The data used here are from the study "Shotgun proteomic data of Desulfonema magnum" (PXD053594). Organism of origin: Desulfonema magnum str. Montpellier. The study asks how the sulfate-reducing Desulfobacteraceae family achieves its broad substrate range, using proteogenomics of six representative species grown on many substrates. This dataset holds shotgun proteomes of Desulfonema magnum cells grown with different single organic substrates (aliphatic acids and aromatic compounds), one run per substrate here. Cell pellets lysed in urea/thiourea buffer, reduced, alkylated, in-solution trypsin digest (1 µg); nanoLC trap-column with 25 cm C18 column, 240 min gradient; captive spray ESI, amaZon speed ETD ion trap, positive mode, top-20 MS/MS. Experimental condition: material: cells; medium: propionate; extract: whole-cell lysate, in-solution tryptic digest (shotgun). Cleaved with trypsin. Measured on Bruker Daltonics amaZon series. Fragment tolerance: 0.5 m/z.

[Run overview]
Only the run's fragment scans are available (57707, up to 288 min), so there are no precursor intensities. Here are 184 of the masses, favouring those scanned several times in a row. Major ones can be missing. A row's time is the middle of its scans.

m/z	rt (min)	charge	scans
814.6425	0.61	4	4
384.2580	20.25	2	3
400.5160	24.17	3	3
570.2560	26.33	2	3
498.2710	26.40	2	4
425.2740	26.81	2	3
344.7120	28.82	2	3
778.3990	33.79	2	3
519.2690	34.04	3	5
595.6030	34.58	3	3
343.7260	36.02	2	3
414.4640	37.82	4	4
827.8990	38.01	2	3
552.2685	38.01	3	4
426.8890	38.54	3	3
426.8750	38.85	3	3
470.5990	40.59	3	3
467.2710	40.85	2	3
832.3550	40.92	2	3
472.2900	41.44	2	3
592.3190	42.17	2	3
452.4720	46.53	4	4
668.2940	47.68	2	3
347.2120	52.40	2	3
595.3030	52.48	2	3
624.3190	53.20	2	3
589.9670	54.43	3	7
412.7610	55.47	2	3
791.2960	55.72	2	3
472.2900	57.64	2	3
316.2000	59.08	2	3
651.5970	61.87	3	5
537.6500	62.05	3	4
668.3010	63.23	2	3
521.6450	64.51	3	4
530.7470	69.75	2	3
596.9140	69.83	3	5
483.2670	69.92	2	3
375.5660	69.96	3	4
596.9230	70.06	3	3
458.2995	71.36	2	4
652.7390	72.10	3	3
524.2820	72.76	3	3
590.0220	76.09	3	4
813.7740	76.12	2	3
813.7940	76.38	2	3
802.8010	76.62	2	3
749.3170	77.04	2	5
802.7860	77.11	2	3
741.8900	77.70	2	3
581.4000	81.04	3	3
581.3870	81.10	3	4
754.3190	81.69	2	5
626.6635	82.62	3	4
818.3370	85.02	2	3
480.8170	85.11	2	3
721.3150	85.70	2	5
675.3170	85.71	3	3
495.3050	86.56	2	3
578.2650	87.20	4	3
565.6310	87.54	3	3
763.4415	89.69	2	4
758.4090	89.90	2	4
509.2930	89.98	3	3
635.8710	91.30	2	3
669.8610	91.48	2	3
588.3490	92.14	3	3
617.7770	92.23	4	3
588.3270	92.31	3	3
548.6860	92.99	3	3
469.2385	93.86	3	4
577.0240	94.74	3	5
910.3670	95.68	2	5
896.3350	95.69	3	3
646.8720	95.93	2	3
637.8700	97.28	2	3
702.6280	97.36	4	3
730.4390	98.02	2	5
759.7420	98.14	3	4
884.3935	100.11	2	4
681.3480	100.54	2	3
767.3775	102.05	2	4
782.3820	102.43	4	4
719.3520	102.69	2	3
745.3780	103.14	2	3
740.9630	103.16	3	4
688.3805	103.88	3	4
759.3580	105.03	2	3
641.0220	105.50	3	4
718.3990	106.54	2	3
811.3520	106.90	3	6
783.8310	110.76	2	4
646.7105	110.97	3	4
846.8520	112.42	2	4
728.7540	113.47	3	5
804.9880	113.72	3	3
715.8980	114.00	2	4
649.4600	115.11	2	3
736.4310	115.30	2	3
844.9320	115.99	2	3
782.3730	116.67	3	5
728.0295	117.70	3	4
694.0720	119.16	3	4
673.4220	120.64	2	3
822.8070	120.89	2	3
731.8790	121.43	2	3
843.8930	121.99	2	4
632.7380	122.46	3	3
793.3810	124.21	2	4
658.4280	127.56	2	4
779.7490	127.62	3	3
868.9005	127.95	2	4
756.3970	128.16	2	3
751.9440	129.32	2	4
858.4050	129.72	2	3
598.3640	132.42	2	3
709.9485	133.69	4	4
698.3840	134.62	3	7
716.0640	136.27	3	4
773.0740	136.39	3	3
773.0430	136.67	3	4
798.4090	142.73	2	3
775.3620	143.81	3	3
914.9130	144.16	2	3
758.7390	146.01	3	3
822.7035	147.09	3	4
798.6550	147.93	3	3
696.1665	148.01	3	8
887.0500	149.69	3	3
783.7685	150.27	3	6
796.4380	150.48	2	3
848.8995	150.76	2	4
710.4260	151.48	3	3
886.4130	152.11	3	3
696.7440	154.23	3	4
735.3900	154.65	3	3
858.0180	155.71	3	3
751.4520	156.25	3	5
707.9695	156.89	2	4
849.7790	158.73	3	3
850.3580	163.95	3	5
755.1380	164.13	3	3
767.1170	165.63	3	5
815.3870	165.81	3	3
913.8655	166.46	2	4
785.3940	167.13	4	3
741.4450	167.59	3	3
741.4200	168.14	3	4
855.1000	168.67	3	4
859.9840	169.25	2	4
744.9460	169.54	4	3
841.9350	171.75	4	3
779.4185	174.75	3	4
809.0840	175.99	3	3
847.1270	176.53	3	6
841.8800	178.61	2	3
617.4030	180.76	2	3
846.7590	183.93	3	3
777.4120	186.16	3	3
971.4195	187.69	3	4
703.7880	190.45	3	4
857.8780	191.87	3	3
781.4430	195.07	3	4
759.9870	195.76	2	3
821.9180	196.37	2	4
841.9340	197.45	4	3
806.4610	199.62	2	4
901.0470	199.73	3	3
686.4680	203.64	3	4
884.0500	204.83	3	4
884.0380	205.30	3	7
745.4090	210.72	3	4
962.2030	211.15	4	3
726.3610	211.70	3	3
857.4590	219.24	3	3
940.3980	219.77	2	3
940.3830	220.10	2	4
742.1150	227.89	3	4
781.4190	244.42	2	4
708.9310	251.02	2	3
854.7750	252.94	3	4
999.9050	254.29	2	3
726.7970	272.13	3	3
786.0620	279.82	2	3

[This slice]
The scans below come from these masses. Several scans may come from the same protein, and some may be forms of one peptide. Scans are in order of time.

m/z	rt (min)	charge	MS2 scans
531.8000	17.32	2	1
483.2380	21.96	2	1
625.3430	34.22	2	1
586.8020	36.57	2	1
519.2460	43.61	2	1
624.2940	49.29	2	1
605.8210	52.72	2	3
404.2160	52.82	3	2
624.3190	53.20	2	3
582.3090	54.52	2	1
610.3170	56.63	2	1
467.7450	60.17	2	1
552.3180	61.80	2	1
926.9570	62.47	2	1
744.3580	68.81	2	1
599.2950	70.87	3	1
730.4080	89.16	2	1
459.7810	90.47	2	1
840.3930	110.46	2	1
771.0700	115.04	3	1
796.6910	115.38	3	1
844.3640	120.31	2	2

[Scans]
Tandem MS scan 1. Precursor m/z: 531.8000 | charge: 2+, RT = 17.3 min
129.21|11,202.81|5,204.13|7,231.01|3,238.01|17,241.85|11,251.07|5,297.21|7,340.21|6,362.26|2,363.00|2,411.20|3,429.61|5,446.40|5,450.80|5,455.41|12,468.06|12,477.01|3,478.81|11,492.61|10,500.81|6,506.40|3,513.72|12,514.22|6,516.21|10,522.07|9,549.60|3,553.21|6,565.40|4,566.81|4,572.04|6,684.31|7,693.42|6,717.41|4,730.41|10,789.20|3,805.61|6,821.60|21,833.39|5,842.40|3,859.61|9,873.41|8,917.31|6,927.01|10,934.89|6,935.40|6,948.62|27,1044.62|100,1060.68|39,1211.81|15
Marked peaks:
m/z 204.13: y2 +GK
m/z 446.40: y4 +IE
m/z 684.31: y6 +HT
m/z 821.60: y7 +H
m/z 411.20: y7(2+)
m/z 468.06: y8(2+) +L
m/z 516.21: b4
m/z 730.41: b6 +TI
m/z 859.61: b7 +E
m/z 129.21: y1-18
m/z 917.31: y8-17
m/z 362.26: b3-17
m/z 842.40: b7-17
Hits:
1) KLHHTIEGK (confidence 99%)

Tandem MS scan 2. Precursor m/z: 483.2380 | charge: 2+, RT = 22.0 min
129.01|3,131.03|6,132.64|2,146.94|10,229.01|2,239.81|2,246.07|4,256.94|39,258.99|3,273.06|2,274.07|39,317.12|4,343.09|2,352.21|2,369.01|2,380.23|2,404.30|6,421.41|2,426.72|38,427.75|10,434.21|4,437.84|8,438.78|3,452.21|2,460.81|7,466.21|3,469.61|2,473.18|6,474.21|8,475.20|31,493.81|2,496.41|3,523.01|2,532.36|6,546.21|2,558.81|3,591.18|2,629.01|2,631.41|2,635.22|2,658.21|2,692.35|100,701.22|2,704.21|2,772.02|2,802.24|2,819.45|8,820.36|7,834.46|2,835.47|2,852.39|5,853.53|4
Marked peaks:
m/z 146.94: y1 +K
m/z 317.12: y3 +AV
m/z 404.30: y4 +S
m/z 532.36: y5 +Q
m/z 692.35: y6 +C[Carbamidomethyl]
m/z 852.39: y7 +C[Carbamidomethyl]
m/z 426.72: y7(2+)
m/z 274.07: b2 +IC[Carbamidomethyl]
m/z 434.21: b3 +C[Carbamidomethyl]
m/z 819.45: b7
m/z 802.24: b7-17
m/z 474.21: prec-18(2+)
m/z 475.20: prec-17(2+)
Hits:
1) IC[Carbamidomethyl]C[Carbamidomethyl]QSAVK (confidence 99%)

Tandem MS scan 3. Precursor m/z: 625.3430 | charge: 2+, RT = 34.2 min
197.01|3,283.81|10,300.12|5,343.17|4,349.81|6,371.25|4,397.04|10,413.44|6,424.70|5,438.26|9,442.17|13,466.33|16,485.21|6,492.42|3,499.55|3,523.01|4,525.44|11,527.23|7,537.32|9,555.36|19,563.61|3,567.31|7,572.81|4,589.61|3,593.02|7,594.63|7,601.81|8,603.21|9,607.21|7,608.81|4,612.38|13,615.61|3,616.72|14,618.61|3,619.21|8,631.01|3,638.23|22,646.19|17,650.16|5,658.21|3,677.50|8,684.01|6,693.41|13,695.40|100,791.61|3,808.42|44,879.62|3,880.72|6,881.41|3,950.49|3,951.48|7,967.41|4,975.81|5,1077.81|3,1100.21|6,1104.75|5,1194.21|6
Marked peaks:
m/z 638.23: y6
m/z 695.40: y7 +G
m/z 808.42: y8 +I
m/z 879.62: y9 +A
m/z 950.49: y10 +A
m/z 525.44: y11(2+) +V
m/z 300.12: b3 +AEV
m/z 371.25: b4 +A
m/z 442.17: b5 +A
m/z 555.36: b6 +I
m/z 612.38: b7 +G
m/z 537.32: b6-18
m/z 343.17: a4
Hits:
1) AEVAAIGPAGEHK (confidence 99%)

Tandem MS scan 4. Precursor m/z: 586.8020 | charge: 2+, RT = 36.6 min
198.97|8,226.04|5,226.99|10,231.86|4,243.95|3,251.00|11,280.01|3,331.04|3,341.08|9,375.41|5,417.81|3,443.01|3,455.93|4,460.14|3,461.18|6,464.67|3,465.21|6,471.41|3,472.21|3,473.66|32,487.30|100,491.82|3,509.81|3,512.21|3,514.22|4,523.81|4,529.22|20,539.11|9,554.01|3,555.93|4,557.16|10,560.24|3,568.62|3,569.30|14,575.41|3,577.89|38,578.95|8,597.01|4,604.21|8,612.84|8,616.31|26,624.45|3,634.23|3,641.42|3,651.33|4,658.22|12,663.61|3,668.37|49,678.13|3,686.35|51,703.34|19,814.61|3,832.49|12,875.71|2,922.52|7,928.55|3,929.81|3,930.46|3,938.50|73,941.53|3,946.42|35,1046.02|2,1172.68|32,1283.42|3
Marked peaks:
m/z 487.30: y5
m/z 616.31: y6 +E
m/z 703.34: y7 +S
m/z 832.49: y8 +E
m/z 946.42: y9 +N
m/z 473.66: y9(2+)
m/z 226.99: b2 +LI
m/z 341.08: b3 +N
m/z 557.16: b5 +ES
m/z 686.35: b6 +E
m/z 941.53: b9 +PGT
m/z 668.37: b6-18
m/z 529.22: a5
m/z 577.89: prec-18(2+)
Hits:
1) LINESEPGTGR (confidence 99%)

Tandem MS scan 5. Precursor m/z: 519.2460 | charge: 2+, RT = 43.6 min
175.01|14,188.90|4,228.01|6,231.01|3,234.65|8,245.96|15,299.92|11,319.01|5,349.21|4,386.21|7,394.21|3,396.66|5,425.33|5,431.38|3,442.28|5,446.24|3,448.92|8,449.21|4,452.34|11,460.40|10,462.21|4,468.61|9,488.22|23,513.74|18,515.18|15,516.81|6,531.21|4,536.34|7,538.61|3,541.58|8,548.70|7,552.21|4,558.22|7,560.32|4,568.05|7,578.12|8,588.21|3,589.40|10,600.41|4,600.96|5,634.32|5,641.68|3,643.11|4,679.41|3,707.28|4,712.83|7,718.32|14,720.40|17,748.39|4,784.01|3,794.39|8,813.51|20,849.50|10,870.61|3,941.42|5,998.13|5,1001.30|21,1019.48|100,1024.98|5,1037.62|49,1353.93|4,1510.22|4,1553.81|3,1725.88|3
Marked peaks:
m/z 175.01: y1 +R
m/z 245.96: y2 +A
m/z 460.40: y4 +TL
m/z 589.40: y5 +E
m/z 720.40: y6 +M
m/z 849.50: y7 +E
m/z 425.33: y7(2+)
m/z 468.61: y8(2+) +S
m/z 188.90: b2 +TS
m/z 449.21: b4 +EM
m/z 578.12: b5 +E
m/z 679.41: b6 +T
m/z 228.01: y2-18
m/z 442.28: y4-18
m/z 299.92: b3-18
m/z 560.32: b5-18
Hits:
1) TSEMETLAR (confidence 99%)

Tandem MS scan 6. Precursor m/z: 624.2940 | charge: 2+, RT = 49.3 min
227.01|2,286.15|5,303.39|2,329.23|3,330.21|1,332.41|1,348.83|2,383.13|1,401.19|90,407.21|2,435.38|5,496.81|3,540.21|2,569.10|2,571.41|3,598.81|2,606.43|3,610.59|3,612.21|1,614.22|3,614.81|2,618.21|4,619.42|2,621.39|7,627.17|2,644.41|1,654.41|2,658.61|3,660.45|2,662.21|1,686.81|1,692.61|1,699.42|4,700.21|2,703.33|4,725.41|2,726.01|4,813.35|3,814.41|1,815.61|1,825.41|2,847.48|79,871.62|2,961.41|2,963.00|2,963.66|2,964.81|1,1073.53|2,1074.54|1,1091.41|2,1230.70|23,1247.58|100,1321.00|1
Marked peaks:
m/z 435.38: y3 +FIR
m/z 621.39: y5 +GE
m/z 847.48: y7 +PE
m/z 1091.41: y9 +ED
m/z 286.15: b2 +RE
m/z 401.19: b3 +D
m/z 627.17: b5 +PE
m/z 813.35: b7 +GE
m/z 407.21: b7(2+)
m/z 814.41: b7+i
Hits:
1) REDPEGEFIR (confidence 80%)
2) other (confidence 20%)

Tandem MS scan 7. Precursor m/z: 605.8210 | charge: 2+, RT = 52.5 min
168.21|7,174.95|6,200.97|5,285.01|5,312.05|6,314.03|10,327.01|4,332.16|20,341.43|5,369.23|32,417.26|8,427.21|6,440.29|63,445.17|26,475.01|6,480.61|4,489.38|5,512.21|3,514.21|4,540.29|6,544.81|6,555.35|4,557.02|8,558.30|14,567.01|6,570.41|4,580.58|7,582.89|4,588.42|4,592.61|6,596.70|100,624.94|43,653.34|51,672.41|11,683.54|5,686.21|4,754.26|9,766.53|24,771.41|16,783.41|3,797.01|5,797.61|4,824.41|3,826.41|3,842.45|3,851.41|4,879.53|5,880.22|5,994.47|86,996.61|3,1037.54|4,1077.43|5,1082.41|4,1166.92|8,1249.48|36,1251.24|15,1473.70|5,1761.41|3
Marked peaks:
m/z 369.23: y3 +GHR
m/z 440.29: y4 +A
m/z 653.34: y6 +NV
m/z 766.53: y7 +I
m/z 879.53: y8 +I
m/z 994.47: y9 +D
m/z 555.35: y10(2+) +D
m/z 332.16: b3 +TDD
m/z 445.17: b4 +I
m/z 558.30: b5 +I
m/z 672.41: b6 +N
m/z 771.41: b7 +V
m/z 842.45: b8 +A
m/z 314.03: b3-18
m/z 427.21: b4-18
m/z 540.29: b5-18
m/z 754.26: b7-17
m/z 824.41: b8-18
m/z 417.26: a4
m/z 596.70: prec-18(2+)
Hits:
1) TDDIINVAGHR (confidence 99%)

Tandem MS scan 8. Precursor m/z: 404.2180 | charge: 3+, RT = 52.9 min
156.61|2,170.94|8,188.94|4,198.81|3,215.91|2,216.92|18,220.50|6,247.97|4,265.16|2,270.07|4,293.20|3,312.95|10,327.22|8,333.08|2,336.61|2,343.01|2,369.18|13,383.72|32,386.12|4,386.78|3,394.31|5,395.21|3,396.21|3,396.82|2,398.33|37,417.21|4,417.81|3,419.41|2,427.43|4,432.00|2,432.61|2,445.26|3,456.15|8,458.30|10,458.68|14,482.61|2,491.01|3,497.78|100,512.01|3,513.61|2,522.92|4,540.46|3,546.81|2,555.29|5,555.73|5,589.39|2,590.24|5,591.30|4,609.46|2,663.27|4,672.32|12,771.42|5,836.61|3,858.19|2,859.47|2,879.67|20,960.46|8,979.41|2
Same neutral mass as scan 7, at another charge and at about the same time. The peaks in common include that scan's b4, b6, b7, y3, y8 and y10(2+).
Marked peaks:
m/z 156.61: y2(2+) +HR
m/z 369.18: y3 +G
m/z 327.22: y6(2+) +NVA
m/z 383.72: y7(2+) +I
m/z 879.67: y8 +I
m/z 497.78: y9(2+) +D
m/z 555.29: y10(2+) +D
m/z 216.92: b2 +TD
m/z 445.26: b4 +DI
m/z 672.32: b6 +IN
m/z 771.42: b7 +V
m/z 398.33: prec-18(3+)
Hits:
1) TDDIINVAGHR (confidence 99%)

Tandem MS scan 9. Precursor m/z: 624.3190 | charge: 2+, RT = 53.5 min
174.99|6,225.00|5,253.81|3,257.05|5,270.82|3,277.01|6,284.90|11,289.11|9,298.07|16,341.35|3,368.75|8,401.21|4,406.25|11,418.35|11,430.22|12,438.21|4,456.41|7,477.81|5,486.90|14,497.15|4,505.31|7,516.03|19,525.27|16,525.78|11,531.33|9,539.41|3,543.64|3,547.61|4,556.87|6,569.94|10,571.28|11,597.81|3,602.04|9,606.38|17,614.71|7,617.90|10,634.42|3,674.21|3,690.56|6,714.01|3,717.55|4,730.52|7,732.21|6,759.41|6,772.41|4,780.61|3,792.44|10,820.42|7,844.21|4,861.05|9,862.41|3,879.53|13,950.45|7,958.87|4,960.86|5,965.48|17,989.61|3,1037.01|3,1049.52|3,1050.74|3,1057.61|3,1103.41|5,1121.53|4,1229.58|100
Marked peaks:
m/z 174.99: y1 +R
m/z 289.11: y2 +N
m/z 418.35: y3 +E
m/z 531.33: y4 +L
m/z 792.44: y6 +C[Carbamidomethyl]T
m/z 879.53: y7 +S
m/z 950.45: y8 +A
m/z 1049.52: y9 +V
m/z 525.27: y9(2+)
m/z 298.07: b3 +VVV
m/z 456.41: b5 +AS
m/z 717.55: b7 +C[Carbamidomethyl]T
m/z 401.21: y3-17
m/z 862.41: y7-17
m/z 438.21: b5-18
m/z 341.35: a4
Hits:
1) VVVASC[Carbamidomethyl]TLENR (confidence 99%)

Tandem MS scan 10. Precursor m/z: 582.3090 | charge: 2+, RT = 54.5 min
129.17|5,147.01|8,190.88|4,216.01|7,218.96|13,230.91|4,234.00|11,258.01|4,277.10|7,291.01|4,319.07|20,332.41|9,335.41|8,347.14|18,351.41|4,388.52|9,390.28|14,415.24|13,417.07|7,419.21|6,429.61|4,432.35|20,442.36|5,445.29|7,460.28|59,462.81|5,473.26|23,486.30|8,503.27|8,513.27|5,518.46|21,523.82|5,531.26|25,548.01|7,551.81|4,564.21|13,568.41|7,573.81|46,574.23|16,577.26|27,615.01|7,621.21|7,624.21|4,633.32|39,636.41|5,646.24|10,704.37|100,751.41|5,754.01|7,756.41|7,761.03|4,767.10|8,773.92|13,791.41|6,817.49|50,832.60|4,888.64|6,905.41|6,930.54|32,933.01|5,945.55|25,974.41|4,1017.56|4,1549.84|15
Marked peaks:
m/z 147.01: y1 +K
m/z 234.00: y2 +S
m/z 390.28: y4 +GV
m/z 518.46: y5 +Q
m/z 633.32: y6 +D
m/z 704.37: y7 +A
m/z 817.49: y8 +L
m/z 945.55: y10 +GA
m/z 473.26: y10(2+)
m/z 218.96: b2 +FA
m/z 347.14: b4 +GA
m/z 460.28: b5 +L
m/z 531.26: b6 +A
m/z 646.24: b7 +D
m/z 930.54: b10 +QGV
m/z 1017.56: b11 +S
m/z 129.17: y1-18
m/z 258.01: b3-18
m/z 442.36: b5-18
m/z 513.27: b6-18
m/z 756.41: b8-18
m/z 319.07: a4
m/z 432.35: a5
m/z 503.27: a6
m/z 574.23: prec-17(2+)
Hits:
1) FAGALADQGVSK (confidence 99%)

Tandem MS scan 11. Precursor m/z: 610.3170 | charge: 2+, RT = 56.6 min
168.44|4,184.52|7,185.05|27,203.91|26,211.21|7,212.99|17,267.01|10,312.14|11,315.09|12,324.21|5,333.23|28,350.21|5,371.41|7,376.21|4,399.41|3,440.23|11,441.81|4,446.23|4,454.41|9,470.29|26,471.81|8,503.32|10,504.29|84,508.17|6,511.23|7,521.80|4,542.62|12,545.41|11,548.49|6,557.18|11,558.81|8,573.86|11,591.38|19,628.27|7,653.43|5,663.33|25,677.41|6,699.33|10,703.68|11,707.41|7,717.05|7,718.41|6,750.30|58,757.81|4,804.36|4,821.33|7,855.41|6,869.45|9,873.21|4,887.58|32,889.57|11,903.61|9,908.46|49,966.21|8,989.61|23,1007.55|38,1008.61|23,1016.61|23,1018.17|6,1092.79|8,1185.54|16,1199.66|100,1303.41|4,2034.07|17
Marked peaks:
m/z 203.91: y2 +GK
m/z 333.23: y3 +E
m/z 446.23: y4 +I
m/z 503.32: y5 +G
m/z 663.33: y6 +C[Carbamidomethyl]
m/z 750.30: y7 +S
m/z 821.33: y8 +A
m/z 908.46: y9 +S
m/z 1007.55: y10 +V
m/z 504.29: y10(2+)
m/z 212.99: b2 +VI
m/z 312.14: b3 +V
m/z 399.41: b4 +S
m/z 470.29: b5 +A
m/z 557.18: b6 +S
m/z 887.58: b9 +C[Carbamidomethyl]GI
m/z 1016.61: b10 +E
m/z 315.09: y3-18
m/z 804.36: y8-17
m/z 989.61: y10-18
m/z 699.33: b7-18
m/z 869.45: b9-18
m/z 185.05: a2
m/z 371.41: a4
m/z 1008.61: y10+i
Hits:
1) VIVSASC[Carbamidomethyl]GIEGK (confidence 99%)

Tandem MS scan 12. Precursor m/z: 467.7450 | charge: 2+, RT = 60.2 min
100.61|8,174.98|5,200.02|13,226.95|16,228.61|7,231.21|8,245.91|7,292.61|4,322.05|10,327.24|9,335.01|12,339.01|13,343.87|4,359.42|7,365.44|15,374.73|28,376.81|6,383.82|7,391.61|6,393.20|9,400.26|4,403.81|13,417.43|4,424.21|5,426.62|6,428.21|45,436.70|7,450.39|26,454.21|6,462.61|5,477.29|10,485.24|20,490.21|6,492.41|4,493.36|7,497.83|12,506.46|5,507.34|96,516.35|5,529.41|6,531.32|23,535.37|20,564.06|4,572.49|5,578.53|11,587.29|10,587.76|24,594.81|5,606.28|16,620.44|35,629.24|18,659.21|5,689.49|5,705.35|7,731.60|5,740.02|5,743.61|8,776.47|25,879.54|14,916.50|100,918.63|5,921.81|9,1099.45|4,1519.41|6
Marked peaks:
m/z 174.98: y1 +R
m/z 393.20: y3 +FA
m/z 450.39: y4 +G
m/z 507.34: y5 +G
m/z 620.44: y6 +L
m/z 374.73: y7(2+) +Q
m/z 428.21: b4
m/z 485.24: b5 +G
m/z 689.49: b7 +GF
m/z 490.21: y5-17
m/z 400.26: a4
Hits:
1) DAQLGGFAR (confidence 99%)

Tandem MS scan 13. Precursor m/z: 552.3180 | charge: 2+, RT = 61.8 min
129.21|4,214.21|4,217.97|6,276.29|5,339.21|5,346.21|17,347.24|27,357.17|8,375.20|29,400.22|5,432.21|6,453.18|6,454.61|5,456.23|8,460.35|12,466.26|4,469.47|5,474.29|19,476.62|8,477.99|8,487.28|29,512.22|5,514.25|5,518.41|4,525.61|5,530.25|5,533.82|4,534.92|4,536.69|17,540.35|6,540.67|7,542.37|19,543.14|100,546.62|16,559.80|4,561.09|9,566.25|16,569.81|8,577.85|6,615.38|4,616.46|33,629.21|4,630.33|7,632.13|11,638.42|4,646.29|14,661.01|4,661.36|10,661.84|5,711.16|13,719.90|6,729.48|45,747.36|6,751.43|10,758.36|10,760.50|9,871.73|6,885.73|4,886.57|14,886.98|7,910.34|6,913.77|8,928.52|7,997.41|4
Marked peaks:
m/z 346.21: y4
m/z 474.29: y5 +Q
m/z 616.46: y7 +AA
m/z 729.48: y8 +L
m/z 276.29: b3 +FAG
m/z 375.20: b4 +V
m/z 630.33: b7 +LAA
m/z 758.36: b8 +Q
m/z 886.57: b10 +GA
m/z 129.21: y1-18
m/z 456.23: y5-18
m/z 357.17: b4-18
m/z 347.24: a4
m/z 460.35: a5
m/z 543.14: prec-18(2+)
Hits:
1) FAGVLAAQGAAK (confidence 99%)

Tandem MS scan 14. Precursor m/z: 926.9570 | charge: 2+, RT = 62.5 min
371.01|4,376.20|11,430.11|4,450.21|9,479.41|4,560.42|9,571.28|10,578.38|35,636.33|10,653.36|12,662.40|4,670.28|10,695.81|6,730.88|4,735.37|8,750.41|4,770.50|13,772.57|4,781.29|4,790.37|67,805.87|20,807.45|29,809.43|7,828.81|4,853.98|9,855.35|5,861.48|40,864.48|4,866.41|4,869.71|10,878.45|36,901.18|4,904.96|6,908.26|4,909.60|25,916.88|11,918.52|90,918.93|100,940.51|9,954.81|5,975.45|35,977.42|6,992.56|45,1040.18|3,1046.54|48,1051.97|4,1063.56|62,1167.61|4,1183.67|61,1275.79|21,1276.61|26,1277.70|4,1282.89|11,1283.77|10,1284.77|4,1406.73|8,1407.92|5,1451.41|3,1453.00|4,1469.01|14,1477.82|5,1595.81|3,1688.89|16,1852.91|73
Marked peaks:
m/z 376.20: y3 +TQK
m/z 578.38: y5 +MA
m/z 790.37: y7 +PD
m/z 861.48: y8 +A
m/z 975.45: y9 +N
m/z 1046.54: y10 +A
m/z 1183.67: y11 +H
m/z 1282.89: y12 +V
m/z 1469.01: y13 +W
m/z 770.50: y14(2+) +A
m/z 805.87: y15(2+) +A
m/z 571.28: b5
m/z 670.28: b6 +V
m/z 807.45: b7 +H
m/z 878.45: b8 +A
m/z 992.56: b9 +N
m/z 1063.56: b10 +A
m/z 1275.79: b12 +PD
m/z 1406.73: b13 +M
m/z 1477.82: b14 +A
m/z 853.98: b16(2+) +TQ
m/z 560.42: y5-18
m/z 772.57: y7-18
m/z 479.41: y9-18(2+)
m/z 653.36: b6-17
m/z 1688.89: b16-18
m/z 918.93: prec-17(2+)
m/z 1283.77: y12+i
m/z 1407.92: b13+i
Hits:
1) NQAAWVHANAPDMATQK (confidence 99%)

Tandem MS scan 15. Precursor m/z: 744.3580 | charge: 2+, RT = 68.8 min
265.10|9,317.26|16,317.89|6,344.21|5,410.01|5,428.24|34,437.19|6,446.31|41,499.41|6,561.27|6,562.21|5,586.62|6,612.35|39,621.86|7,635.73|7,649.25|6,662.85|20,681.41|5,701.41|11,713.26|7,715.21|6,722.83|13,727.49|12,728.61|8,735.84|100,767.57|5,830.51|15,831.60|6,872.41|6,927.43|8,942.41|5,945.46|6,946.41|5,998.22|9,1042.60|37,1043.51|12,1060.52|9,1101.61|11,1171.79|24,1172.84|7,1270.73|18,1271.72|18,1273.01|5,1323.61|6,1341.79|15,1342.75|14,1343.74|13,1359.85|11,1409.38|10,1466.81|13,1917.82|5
Marked peaks:
m/z 317.26: y3 +VAK
m/z 446.31: y4 +E
m/z 561.27: y5 +D
m/z 830.51: y7 +LR
m/z 1060.52: y9 +TE
m/z 612.35: y10(2+) +Y
m/z 662.85: y11(2+) +T
m/z 265.10: b2 +YT
m/z 428.24: b3 +Y
m/z 927.43: b7
m/z 1042.60: b8 +D
m/z 1171.79: b9 +E
m/z 1270.73: b10 +V
m/z 1341.79: b11 +A
m/z 942.41: y8-17
m/z 1323.61: b11-18
m/z 735.84: prec-18(2+)
m/z 831.60: y7+i
m/z 1043.51: b8+i
m/z 1172.84: b9+i
m/z 1271.72: b10+i
m/z 1342.75: b11+i
Hits:
1) YTYTELRDEVAK (confidence 99%)

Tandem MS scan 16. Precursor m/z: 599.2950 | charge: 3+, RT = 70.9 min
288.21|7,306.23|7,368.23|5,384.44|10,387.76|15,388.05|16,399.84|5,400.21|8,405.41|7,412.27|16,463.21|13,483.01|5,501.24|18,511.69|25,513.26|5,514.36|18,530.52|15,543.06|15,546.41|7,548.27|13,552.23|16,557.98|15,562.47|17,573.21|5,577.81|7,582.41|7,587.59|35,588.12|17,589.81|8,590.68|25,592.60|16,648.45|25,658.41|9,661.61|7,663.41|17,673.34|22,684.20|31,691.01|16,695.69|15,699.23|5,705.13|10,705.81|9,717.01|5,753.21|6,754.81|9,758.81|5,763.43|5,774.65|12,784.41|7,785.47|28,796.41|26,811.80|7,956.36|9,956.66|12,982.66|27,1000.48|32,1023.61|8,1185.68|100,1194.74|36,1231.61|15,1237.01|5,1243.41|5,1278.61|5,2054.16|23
Marked peaks:
m/z 501.24: y4
m/z 673.34: y6 +GD
m/z 387.76: y7(2+) +T
m/z 1000.48: y9 +PE
m/z 552.23: b5
m/z 796.41: b7 +ED
m/z 511.69: b9(2+) +PE
m/z 562.47: b10(2+) +T
m/z 590.68: b11(2+) +G
m/z 648.45: b12(2+) +D
m/z 705.13: b13(2+) +L
m/z 811.80: b15(2+) +NV
Hits:
1) IHTISEDPETGDLNVR (confidence 99%)

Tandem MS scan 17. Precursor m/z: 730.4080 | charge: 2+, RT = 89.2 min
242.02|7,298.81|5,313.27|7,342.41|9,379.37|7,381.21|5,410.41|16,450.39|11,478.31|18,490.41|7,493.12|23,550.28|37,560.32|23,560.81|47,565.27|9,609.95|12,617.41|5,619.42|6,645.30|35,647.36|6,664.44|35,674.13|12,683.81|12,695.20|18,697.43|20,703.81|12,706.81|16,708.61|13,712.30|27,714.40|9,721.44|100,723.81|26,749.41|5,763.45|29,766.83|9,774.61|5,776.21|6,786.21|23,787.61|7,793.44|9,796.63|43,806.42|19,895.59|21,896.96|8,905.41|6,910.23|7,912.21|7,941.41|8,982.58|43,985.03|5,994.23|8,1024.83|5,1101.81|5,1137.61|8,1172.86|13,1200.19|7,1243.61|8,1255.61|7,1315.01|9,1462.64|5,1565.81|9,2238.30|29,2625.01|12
Marked peaks:
m/z 493.12: y5
m/z 550.28: y6 +G
m/z 697.43: y7 +F
m/z 796.63: y8 +V
m/z 895.59: y9 +V
m/z 982.58: y10 +S
m/z 560.32: y11(2+) +H
m/z 609.95: y12(2+) +V
m/z 645.30: y13(2+) +A
m/z 674.13: y14(2+) +G
m/z 242.02: b3 +IGA
m/z 478.31: b5 +VH
m/z 565.27: b6 +S
m/z 664.44: b7 +V
m/z 763.45: b8 +V
m/z 1101.81: y11-18
m/z 647.36: b7-17
m/z 313.27: a4
m/z 450.39: a5
m/z 721.44: prec-18(2+)
Hits:
1) IGAVHSVVFGGFAAK (confidence 99%)

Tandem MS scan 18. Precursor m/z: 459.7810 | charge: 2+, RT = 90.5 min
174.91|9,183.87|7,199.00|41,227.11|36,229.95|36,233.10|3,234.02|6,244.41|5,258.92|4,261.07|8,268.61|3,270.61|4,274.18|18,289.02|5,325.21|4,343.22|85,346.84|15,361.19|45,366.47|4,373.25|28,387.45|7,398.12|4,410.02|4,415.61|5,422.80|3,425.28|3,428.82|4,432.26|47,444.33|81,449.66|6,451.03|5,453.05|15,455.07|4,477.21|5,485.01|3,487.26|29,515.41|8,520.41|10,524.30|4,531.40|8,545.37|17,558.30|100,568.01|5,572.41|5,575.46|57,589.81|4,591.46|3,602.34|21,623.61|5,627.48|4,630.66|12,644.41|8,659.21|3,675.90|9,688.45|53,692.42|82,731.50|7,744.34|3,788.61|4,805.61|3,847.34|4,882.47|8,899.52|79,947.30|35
Marked peaks:
m/z 174.91: y1 +R
m/z 361.19: y3 +GE
m/z 432.26: y4 +A
m/z 545.37: y5 +L
m/z 692.42: y6 +F
m/z 346.84: y6(2+)
m/z 227.11: b2 +IL
m/z 487.26: b4 +FL
m/z 558.30: b5 +A
m/z 744.34: b7 +GE
m/z 199.00: a2
Hits:
1) ILFLAGER (confidence 99%)

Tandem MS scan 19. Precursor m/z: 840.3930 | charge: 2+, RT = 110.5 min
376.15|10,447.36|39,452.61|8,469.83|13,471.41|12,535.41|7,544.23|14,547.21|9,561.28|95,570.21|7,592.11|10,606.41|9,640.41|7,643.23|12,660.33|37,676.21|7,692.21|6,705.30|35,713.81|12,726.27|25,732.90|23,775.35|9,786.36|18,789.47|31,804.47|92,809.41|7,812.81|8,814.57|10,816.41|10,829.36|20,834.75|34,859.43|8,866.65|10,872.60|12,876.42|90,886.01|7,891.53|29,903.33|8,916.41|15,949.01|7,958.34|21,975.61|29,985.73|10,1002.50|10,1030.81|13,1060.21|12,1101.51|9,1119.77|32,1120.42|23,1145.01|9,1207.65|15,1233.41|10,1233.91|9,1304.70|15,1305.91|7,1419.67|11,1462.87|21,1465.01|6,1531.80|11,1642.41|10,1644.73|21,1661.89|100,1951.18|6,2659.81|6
Marked peaks:
m/z 376.15: y3 +NDK
m/z 447.36: y4 +A
m/z 561.28: y5 +N
m/z 660.33: y6 +V
m/z 789.47: y7 +E
m/z 876.42: y8 +S
m/z 975.61: y9 +V
m/z 705.30: b6
m/z 804.47: b7 +V
m/z 891.53: b8 +S
m/z 1119.77: b10 +EV
m/z 1304.70: b12 +NA
m/z 544.23: y5-17
m/z 859.43: y8-17
m/z 786.36: b7-18
m/z 1002.50: b9-18
m/z 1101.51: b10-18
Hits:
1) AYVEELVSEVNANDK (confidence 99%)

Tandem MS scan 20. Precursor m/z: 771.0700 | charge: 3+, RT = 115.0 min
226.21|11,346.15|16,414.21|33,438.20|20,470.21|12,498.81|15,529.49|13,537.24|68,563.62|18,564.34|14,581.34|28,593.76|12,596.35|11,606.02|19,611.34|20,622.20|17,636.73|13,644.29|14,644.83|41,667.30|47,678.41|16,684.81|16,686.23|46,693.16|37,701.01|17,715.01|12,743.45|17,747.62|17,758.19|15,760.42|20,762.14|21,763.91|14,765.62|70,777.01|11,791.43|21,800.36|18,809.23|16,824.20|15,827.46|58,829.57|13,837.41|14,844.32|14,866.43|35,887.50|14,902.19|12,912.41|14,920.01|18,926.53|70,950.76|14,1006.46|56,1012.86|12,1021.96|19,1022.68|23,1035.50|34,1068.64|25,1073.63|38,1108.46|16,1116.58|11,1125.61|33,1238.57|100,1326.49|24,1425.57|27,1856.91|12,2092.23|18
Marked peaks:
m/z 438.20: y4
m/z 667.30: y7 +GTA
m/z 827.46: y8 +C[Carbamidomethyl]
m/z 414.21: y8(2+)
m/z 926.53: y9 +V
m/z 1073.63: y10 +F
m/z 537.24: y10(2+)
m/z 593.76: y11(2+) +I
m/z 622.20: y12(2+) +G
m/z 800.36: y15(2+) +LNE
m/z 1021.96: y19(2+)
m/z 581.34: b5
m/z 470.21: b8(2+) +MLN
m/z 1068.64: b9 +E
m/z 1125.61: b10 +G
m/z 563.62: b10(2+)
m/z 1238.57: b11 +I
m/z 693.16: b12(2+) +F
m/z 902.19: b16(2+)
m/z 1006.46: b18(2+) +AH
m/z 226.21: y2-18
m/z 791.43: y15-18(2+)
m/z 564.34: b5-17
Hits:
1) LRPVDMLNEGIFVC[Carbamidomethyl]GTAHGPK (confidence 99%)

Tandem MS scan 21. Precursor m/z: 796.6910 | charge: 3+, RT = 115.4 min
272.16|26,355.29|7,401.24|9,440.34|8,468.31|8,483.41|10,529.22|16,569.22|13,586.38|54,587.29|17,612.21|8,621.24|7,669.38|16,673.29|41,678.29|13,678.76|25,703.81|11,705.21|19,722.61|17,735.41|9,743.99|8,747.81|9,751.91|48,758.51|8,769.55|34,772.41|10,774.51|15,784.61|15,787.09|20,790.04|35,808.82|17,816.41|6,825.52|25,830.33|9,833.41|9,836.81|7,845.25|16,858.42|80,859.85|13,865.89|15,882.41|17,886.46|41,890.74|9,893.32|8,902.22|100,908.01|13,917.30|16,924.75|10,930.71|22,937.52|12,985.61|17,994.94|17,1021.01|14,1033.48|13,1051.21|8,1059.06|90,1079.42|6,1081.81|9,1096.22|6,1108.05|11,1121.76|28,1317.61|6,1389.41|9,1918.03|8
Marked peaks:
m/z 272.16: y2 +PR
m/z 401.24: y3 +E
m/z 529.22: y4 +Q
m/z 586.38: y5 +G
m/z 673.29: y6 +S
m/z 772.41: y7 +V
m/z 678.76: y12(2+)
m/z 751.91: y13(2+) +F
m/z 816.41: y14(2+) +E
m/z 865.89: y15(2+) +V
m/z 1051.21: y18(2+) +LEK
m/z 886.46: b8
m/z 1033.48: b9 +F
m/z 808.82: b14(2+)
m/z 858.42: b15(2+) +V
m/z 902.22: b16(2+) +S
m/z 930.71: b17(2+) +G
m/z 1059.06: b19(2+) +QE
m/z 569.22: y5-17
m/z 669.38: y12-18(2+)
m/z 985.61: b18-18(2+) or y17-18(2+)
m/z 994.94: y17(2+) or b18(2+)
m/z 587.29: y5+i
Hits:
1) GDDLEKVEFPEEIDVSGQEPR (confidence 99%)

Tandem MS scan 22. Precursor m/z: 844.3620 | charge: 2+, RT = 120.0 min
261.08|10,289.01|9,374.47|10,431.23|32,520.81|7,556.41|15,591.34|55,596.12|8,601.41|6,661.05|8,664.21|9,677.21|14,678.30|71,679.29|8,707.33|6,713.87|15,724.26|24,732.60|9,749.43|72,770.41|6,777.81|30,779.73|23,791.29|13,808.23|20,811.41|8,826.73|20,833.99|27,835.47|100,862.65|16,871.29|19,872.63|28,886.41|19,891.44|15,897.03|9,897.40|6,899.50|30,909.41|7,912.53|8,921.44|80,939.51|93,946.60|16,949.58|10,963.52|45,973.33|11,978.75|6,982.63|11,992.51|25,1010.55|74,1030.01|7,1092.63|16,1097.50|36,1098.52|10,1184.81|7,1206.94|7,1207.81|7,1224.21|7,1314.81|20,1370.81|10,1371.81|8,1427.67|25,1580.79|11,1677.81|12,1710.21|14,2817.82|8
Marked peaks:
m/z 261.08: y2 +NK
m/z 374.47: y3 +L
m/z 431.23: y4 +G
m/z 591.34: y5 +C[Carbamidomethyl]
m/z 678.30: y6 +S
m/z 749.43: y7 +A
m/z 862.65: y8 +L
m/z 963.52: y9 +T
m/z 1092.63: y10 +E
m/z 1370.81: y12 +FM
m/z 596.12: b5
m/z 939.51: b8 +ETL
m/z 1010.55: b9 +A
m/z 1097.50: b10 +S
m/z 1314.81: b12 +C[Carbamidomethyl]G
m/z 1427.67: b13 +L
m/z 946.60: y9-17
m/z 707.33: b6-18
m/z 808.23: b7-18
m/z 921.44: b8-18
m/z 992.51: b9-18
m/z 835.47: prec-18(2+)
m/z 679.29: y6+i
m/z 1098.52: b10+i
m/z 1371.81: y12+i
Hits:
1) GEMFMETLASC[Carbamidomethyl]GLNK (confidence 99%)

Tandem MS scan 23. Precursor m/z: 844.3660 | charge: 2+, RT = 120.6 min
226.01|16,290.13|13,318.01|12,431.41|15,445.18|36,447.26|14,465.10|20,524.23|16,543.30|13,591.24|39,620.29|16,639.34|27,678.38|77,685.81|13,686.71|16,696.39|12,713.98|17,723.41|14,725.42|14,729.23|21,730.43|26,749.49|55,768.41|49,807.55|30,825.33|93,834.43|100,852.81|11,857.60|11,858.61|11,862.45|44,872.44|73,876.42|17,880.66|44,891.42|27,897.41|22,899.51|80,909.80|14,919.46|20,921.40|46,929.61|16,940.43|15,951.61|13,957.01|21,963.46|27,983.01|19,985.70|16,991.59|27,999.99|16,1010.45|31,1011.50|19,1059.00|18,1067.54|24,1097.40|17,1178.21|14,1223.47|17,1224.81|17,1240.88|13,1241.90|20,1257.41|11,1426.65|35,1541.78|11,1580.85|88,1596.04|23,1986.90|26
Same precursor as scan 22. Shared peaks include scan 22's b9, b10, y4, y5, y6, y7, y8 and y9.
Marked peaks:
m/z 431.41: y4
m/z 591.24: y5 +C[Carbamidomethyl]
m/z 678.38: y6 +S
m/z 749.49: y7 +A
m/z 862.45: y8 +L
m/z 963.46: y9 +T
m/z 1223.47: y11 +ME
m/z 685.81: y12(2+) +F
m/z 318.01: b3 +GEM
m/z 465.10: b4 +F
m/z 725.42: b6 +ME
m/z 1010.45: b9 +TLA
m/z 1097.40: b10 +S
m/z 1257.41: b11 +C[Carbamidomethyl]
m/z 1541.78: b14 +GLN
m/z 447.26: b4-18
m/z 921.40: b8-18
m/z 290.13: a3
m/z 1011.50: b9+i
Hits:
1) GEMFMETLASC[Carbamidomethyl]GLNK (confidence 99%)

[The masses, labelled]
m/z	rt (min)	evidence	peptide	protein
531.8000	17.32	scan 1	KLHHTIEGK	4Fe-4S dicluster domain-containing protein (A0A975GP77)
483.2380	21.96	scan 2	IC[Carbamidomethyl]C[Carbamidomethyl]QSAVK	4Fe-4S dicluster domain-containing protein (A0A975GP77)
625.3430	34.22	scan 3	AEVAAIGPAGEHK	bamB
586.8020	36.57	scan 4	LINESEPGTGR	4Fe-4S dicluster domain-containing protein (A0A975GP77)
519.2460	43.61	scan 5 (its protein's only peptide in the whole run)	TSEMETLAR	Uncharacterized protein (A0A975BLP5) (rests on one peptide)
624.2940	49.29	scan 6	REDPEGEFIR (uncertain)	prpE2, if the peptide is right
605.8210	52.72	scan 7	TDDIINVAGHR	prpE2
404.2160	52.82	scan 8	TDDIINVAGHR	prpE2
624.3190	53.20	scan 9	VVVASC[Carbamidomethyl]TLENR	4Fe-4S dicluster domain-containing protein (A0A975GP77)
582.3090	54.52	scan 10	FAGALADQGVSK	prpE2
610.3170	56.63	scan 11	VIVSASC[Carbamidomethyl]GIEGK	prpE2
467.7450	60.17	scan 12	DAQLGGFAR	4Fe-4S dicluster domain-containing protein (A0A975GP77)
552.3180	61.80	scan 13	FAGVLAAQGAAK	a variant or close relative of prpE2
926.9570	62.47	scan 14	NQAAWVHANAPDMATQK	4Fe-4S dicluster domain-containing protein (A0A975GP77)
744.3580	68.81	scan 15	YTYTELRDEVAK	prpE2
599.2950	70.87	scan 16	IHTISEDPETGDLNVR	4Fe-4S dicluster domain-containing protein (A0A975GP77)
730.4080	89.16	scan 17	IGAVHSVVFGGFAAK	prpE2
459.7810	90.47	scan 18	ILFLAGER	prpE2
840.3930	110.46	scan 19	AYVEELVSEVNANDK	4Fe-4S dicluster domain-containing protein (A0A975GP77)
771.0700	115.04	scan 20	LRPVDMLNEGIFVC[Carbamidomethyl]GTAHGPK	4Fe-4S dicluster domain-containing protein (A0A975GP77)
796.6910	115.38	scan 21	GDDLEKVEFPEEIDVSGQEPR	4Fe-4S dicluster domain-containing protein (A0A975GP77)
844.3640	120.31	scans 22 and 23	GEMFMETLASC[Carbamidomethyl]GLNK	4Fe-4S dicluster domain-containing protein (A0A975GP77)

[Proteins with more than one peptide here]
- Scans 1, 2, 4, 9, 12, 14, 16, 19, 20, 21, 22 and 23: 11 peptides of 4Fe-4S dicluster domain-containing protein (dnm_036620, A0A975GP77). These scans cover residues 170-180, 271-286, 381-401, 462-487, 497-513, 571-588, 592-606, 707-714 and 828-848 of its 953 residues.
- Scans 7, 8, 10, 11, 13, 15, 17 and 18: 7 peptides of Propionate-CoA ligase (prpE2, A0A975BU89) or of its close relatives. Scan 6 may belong here too.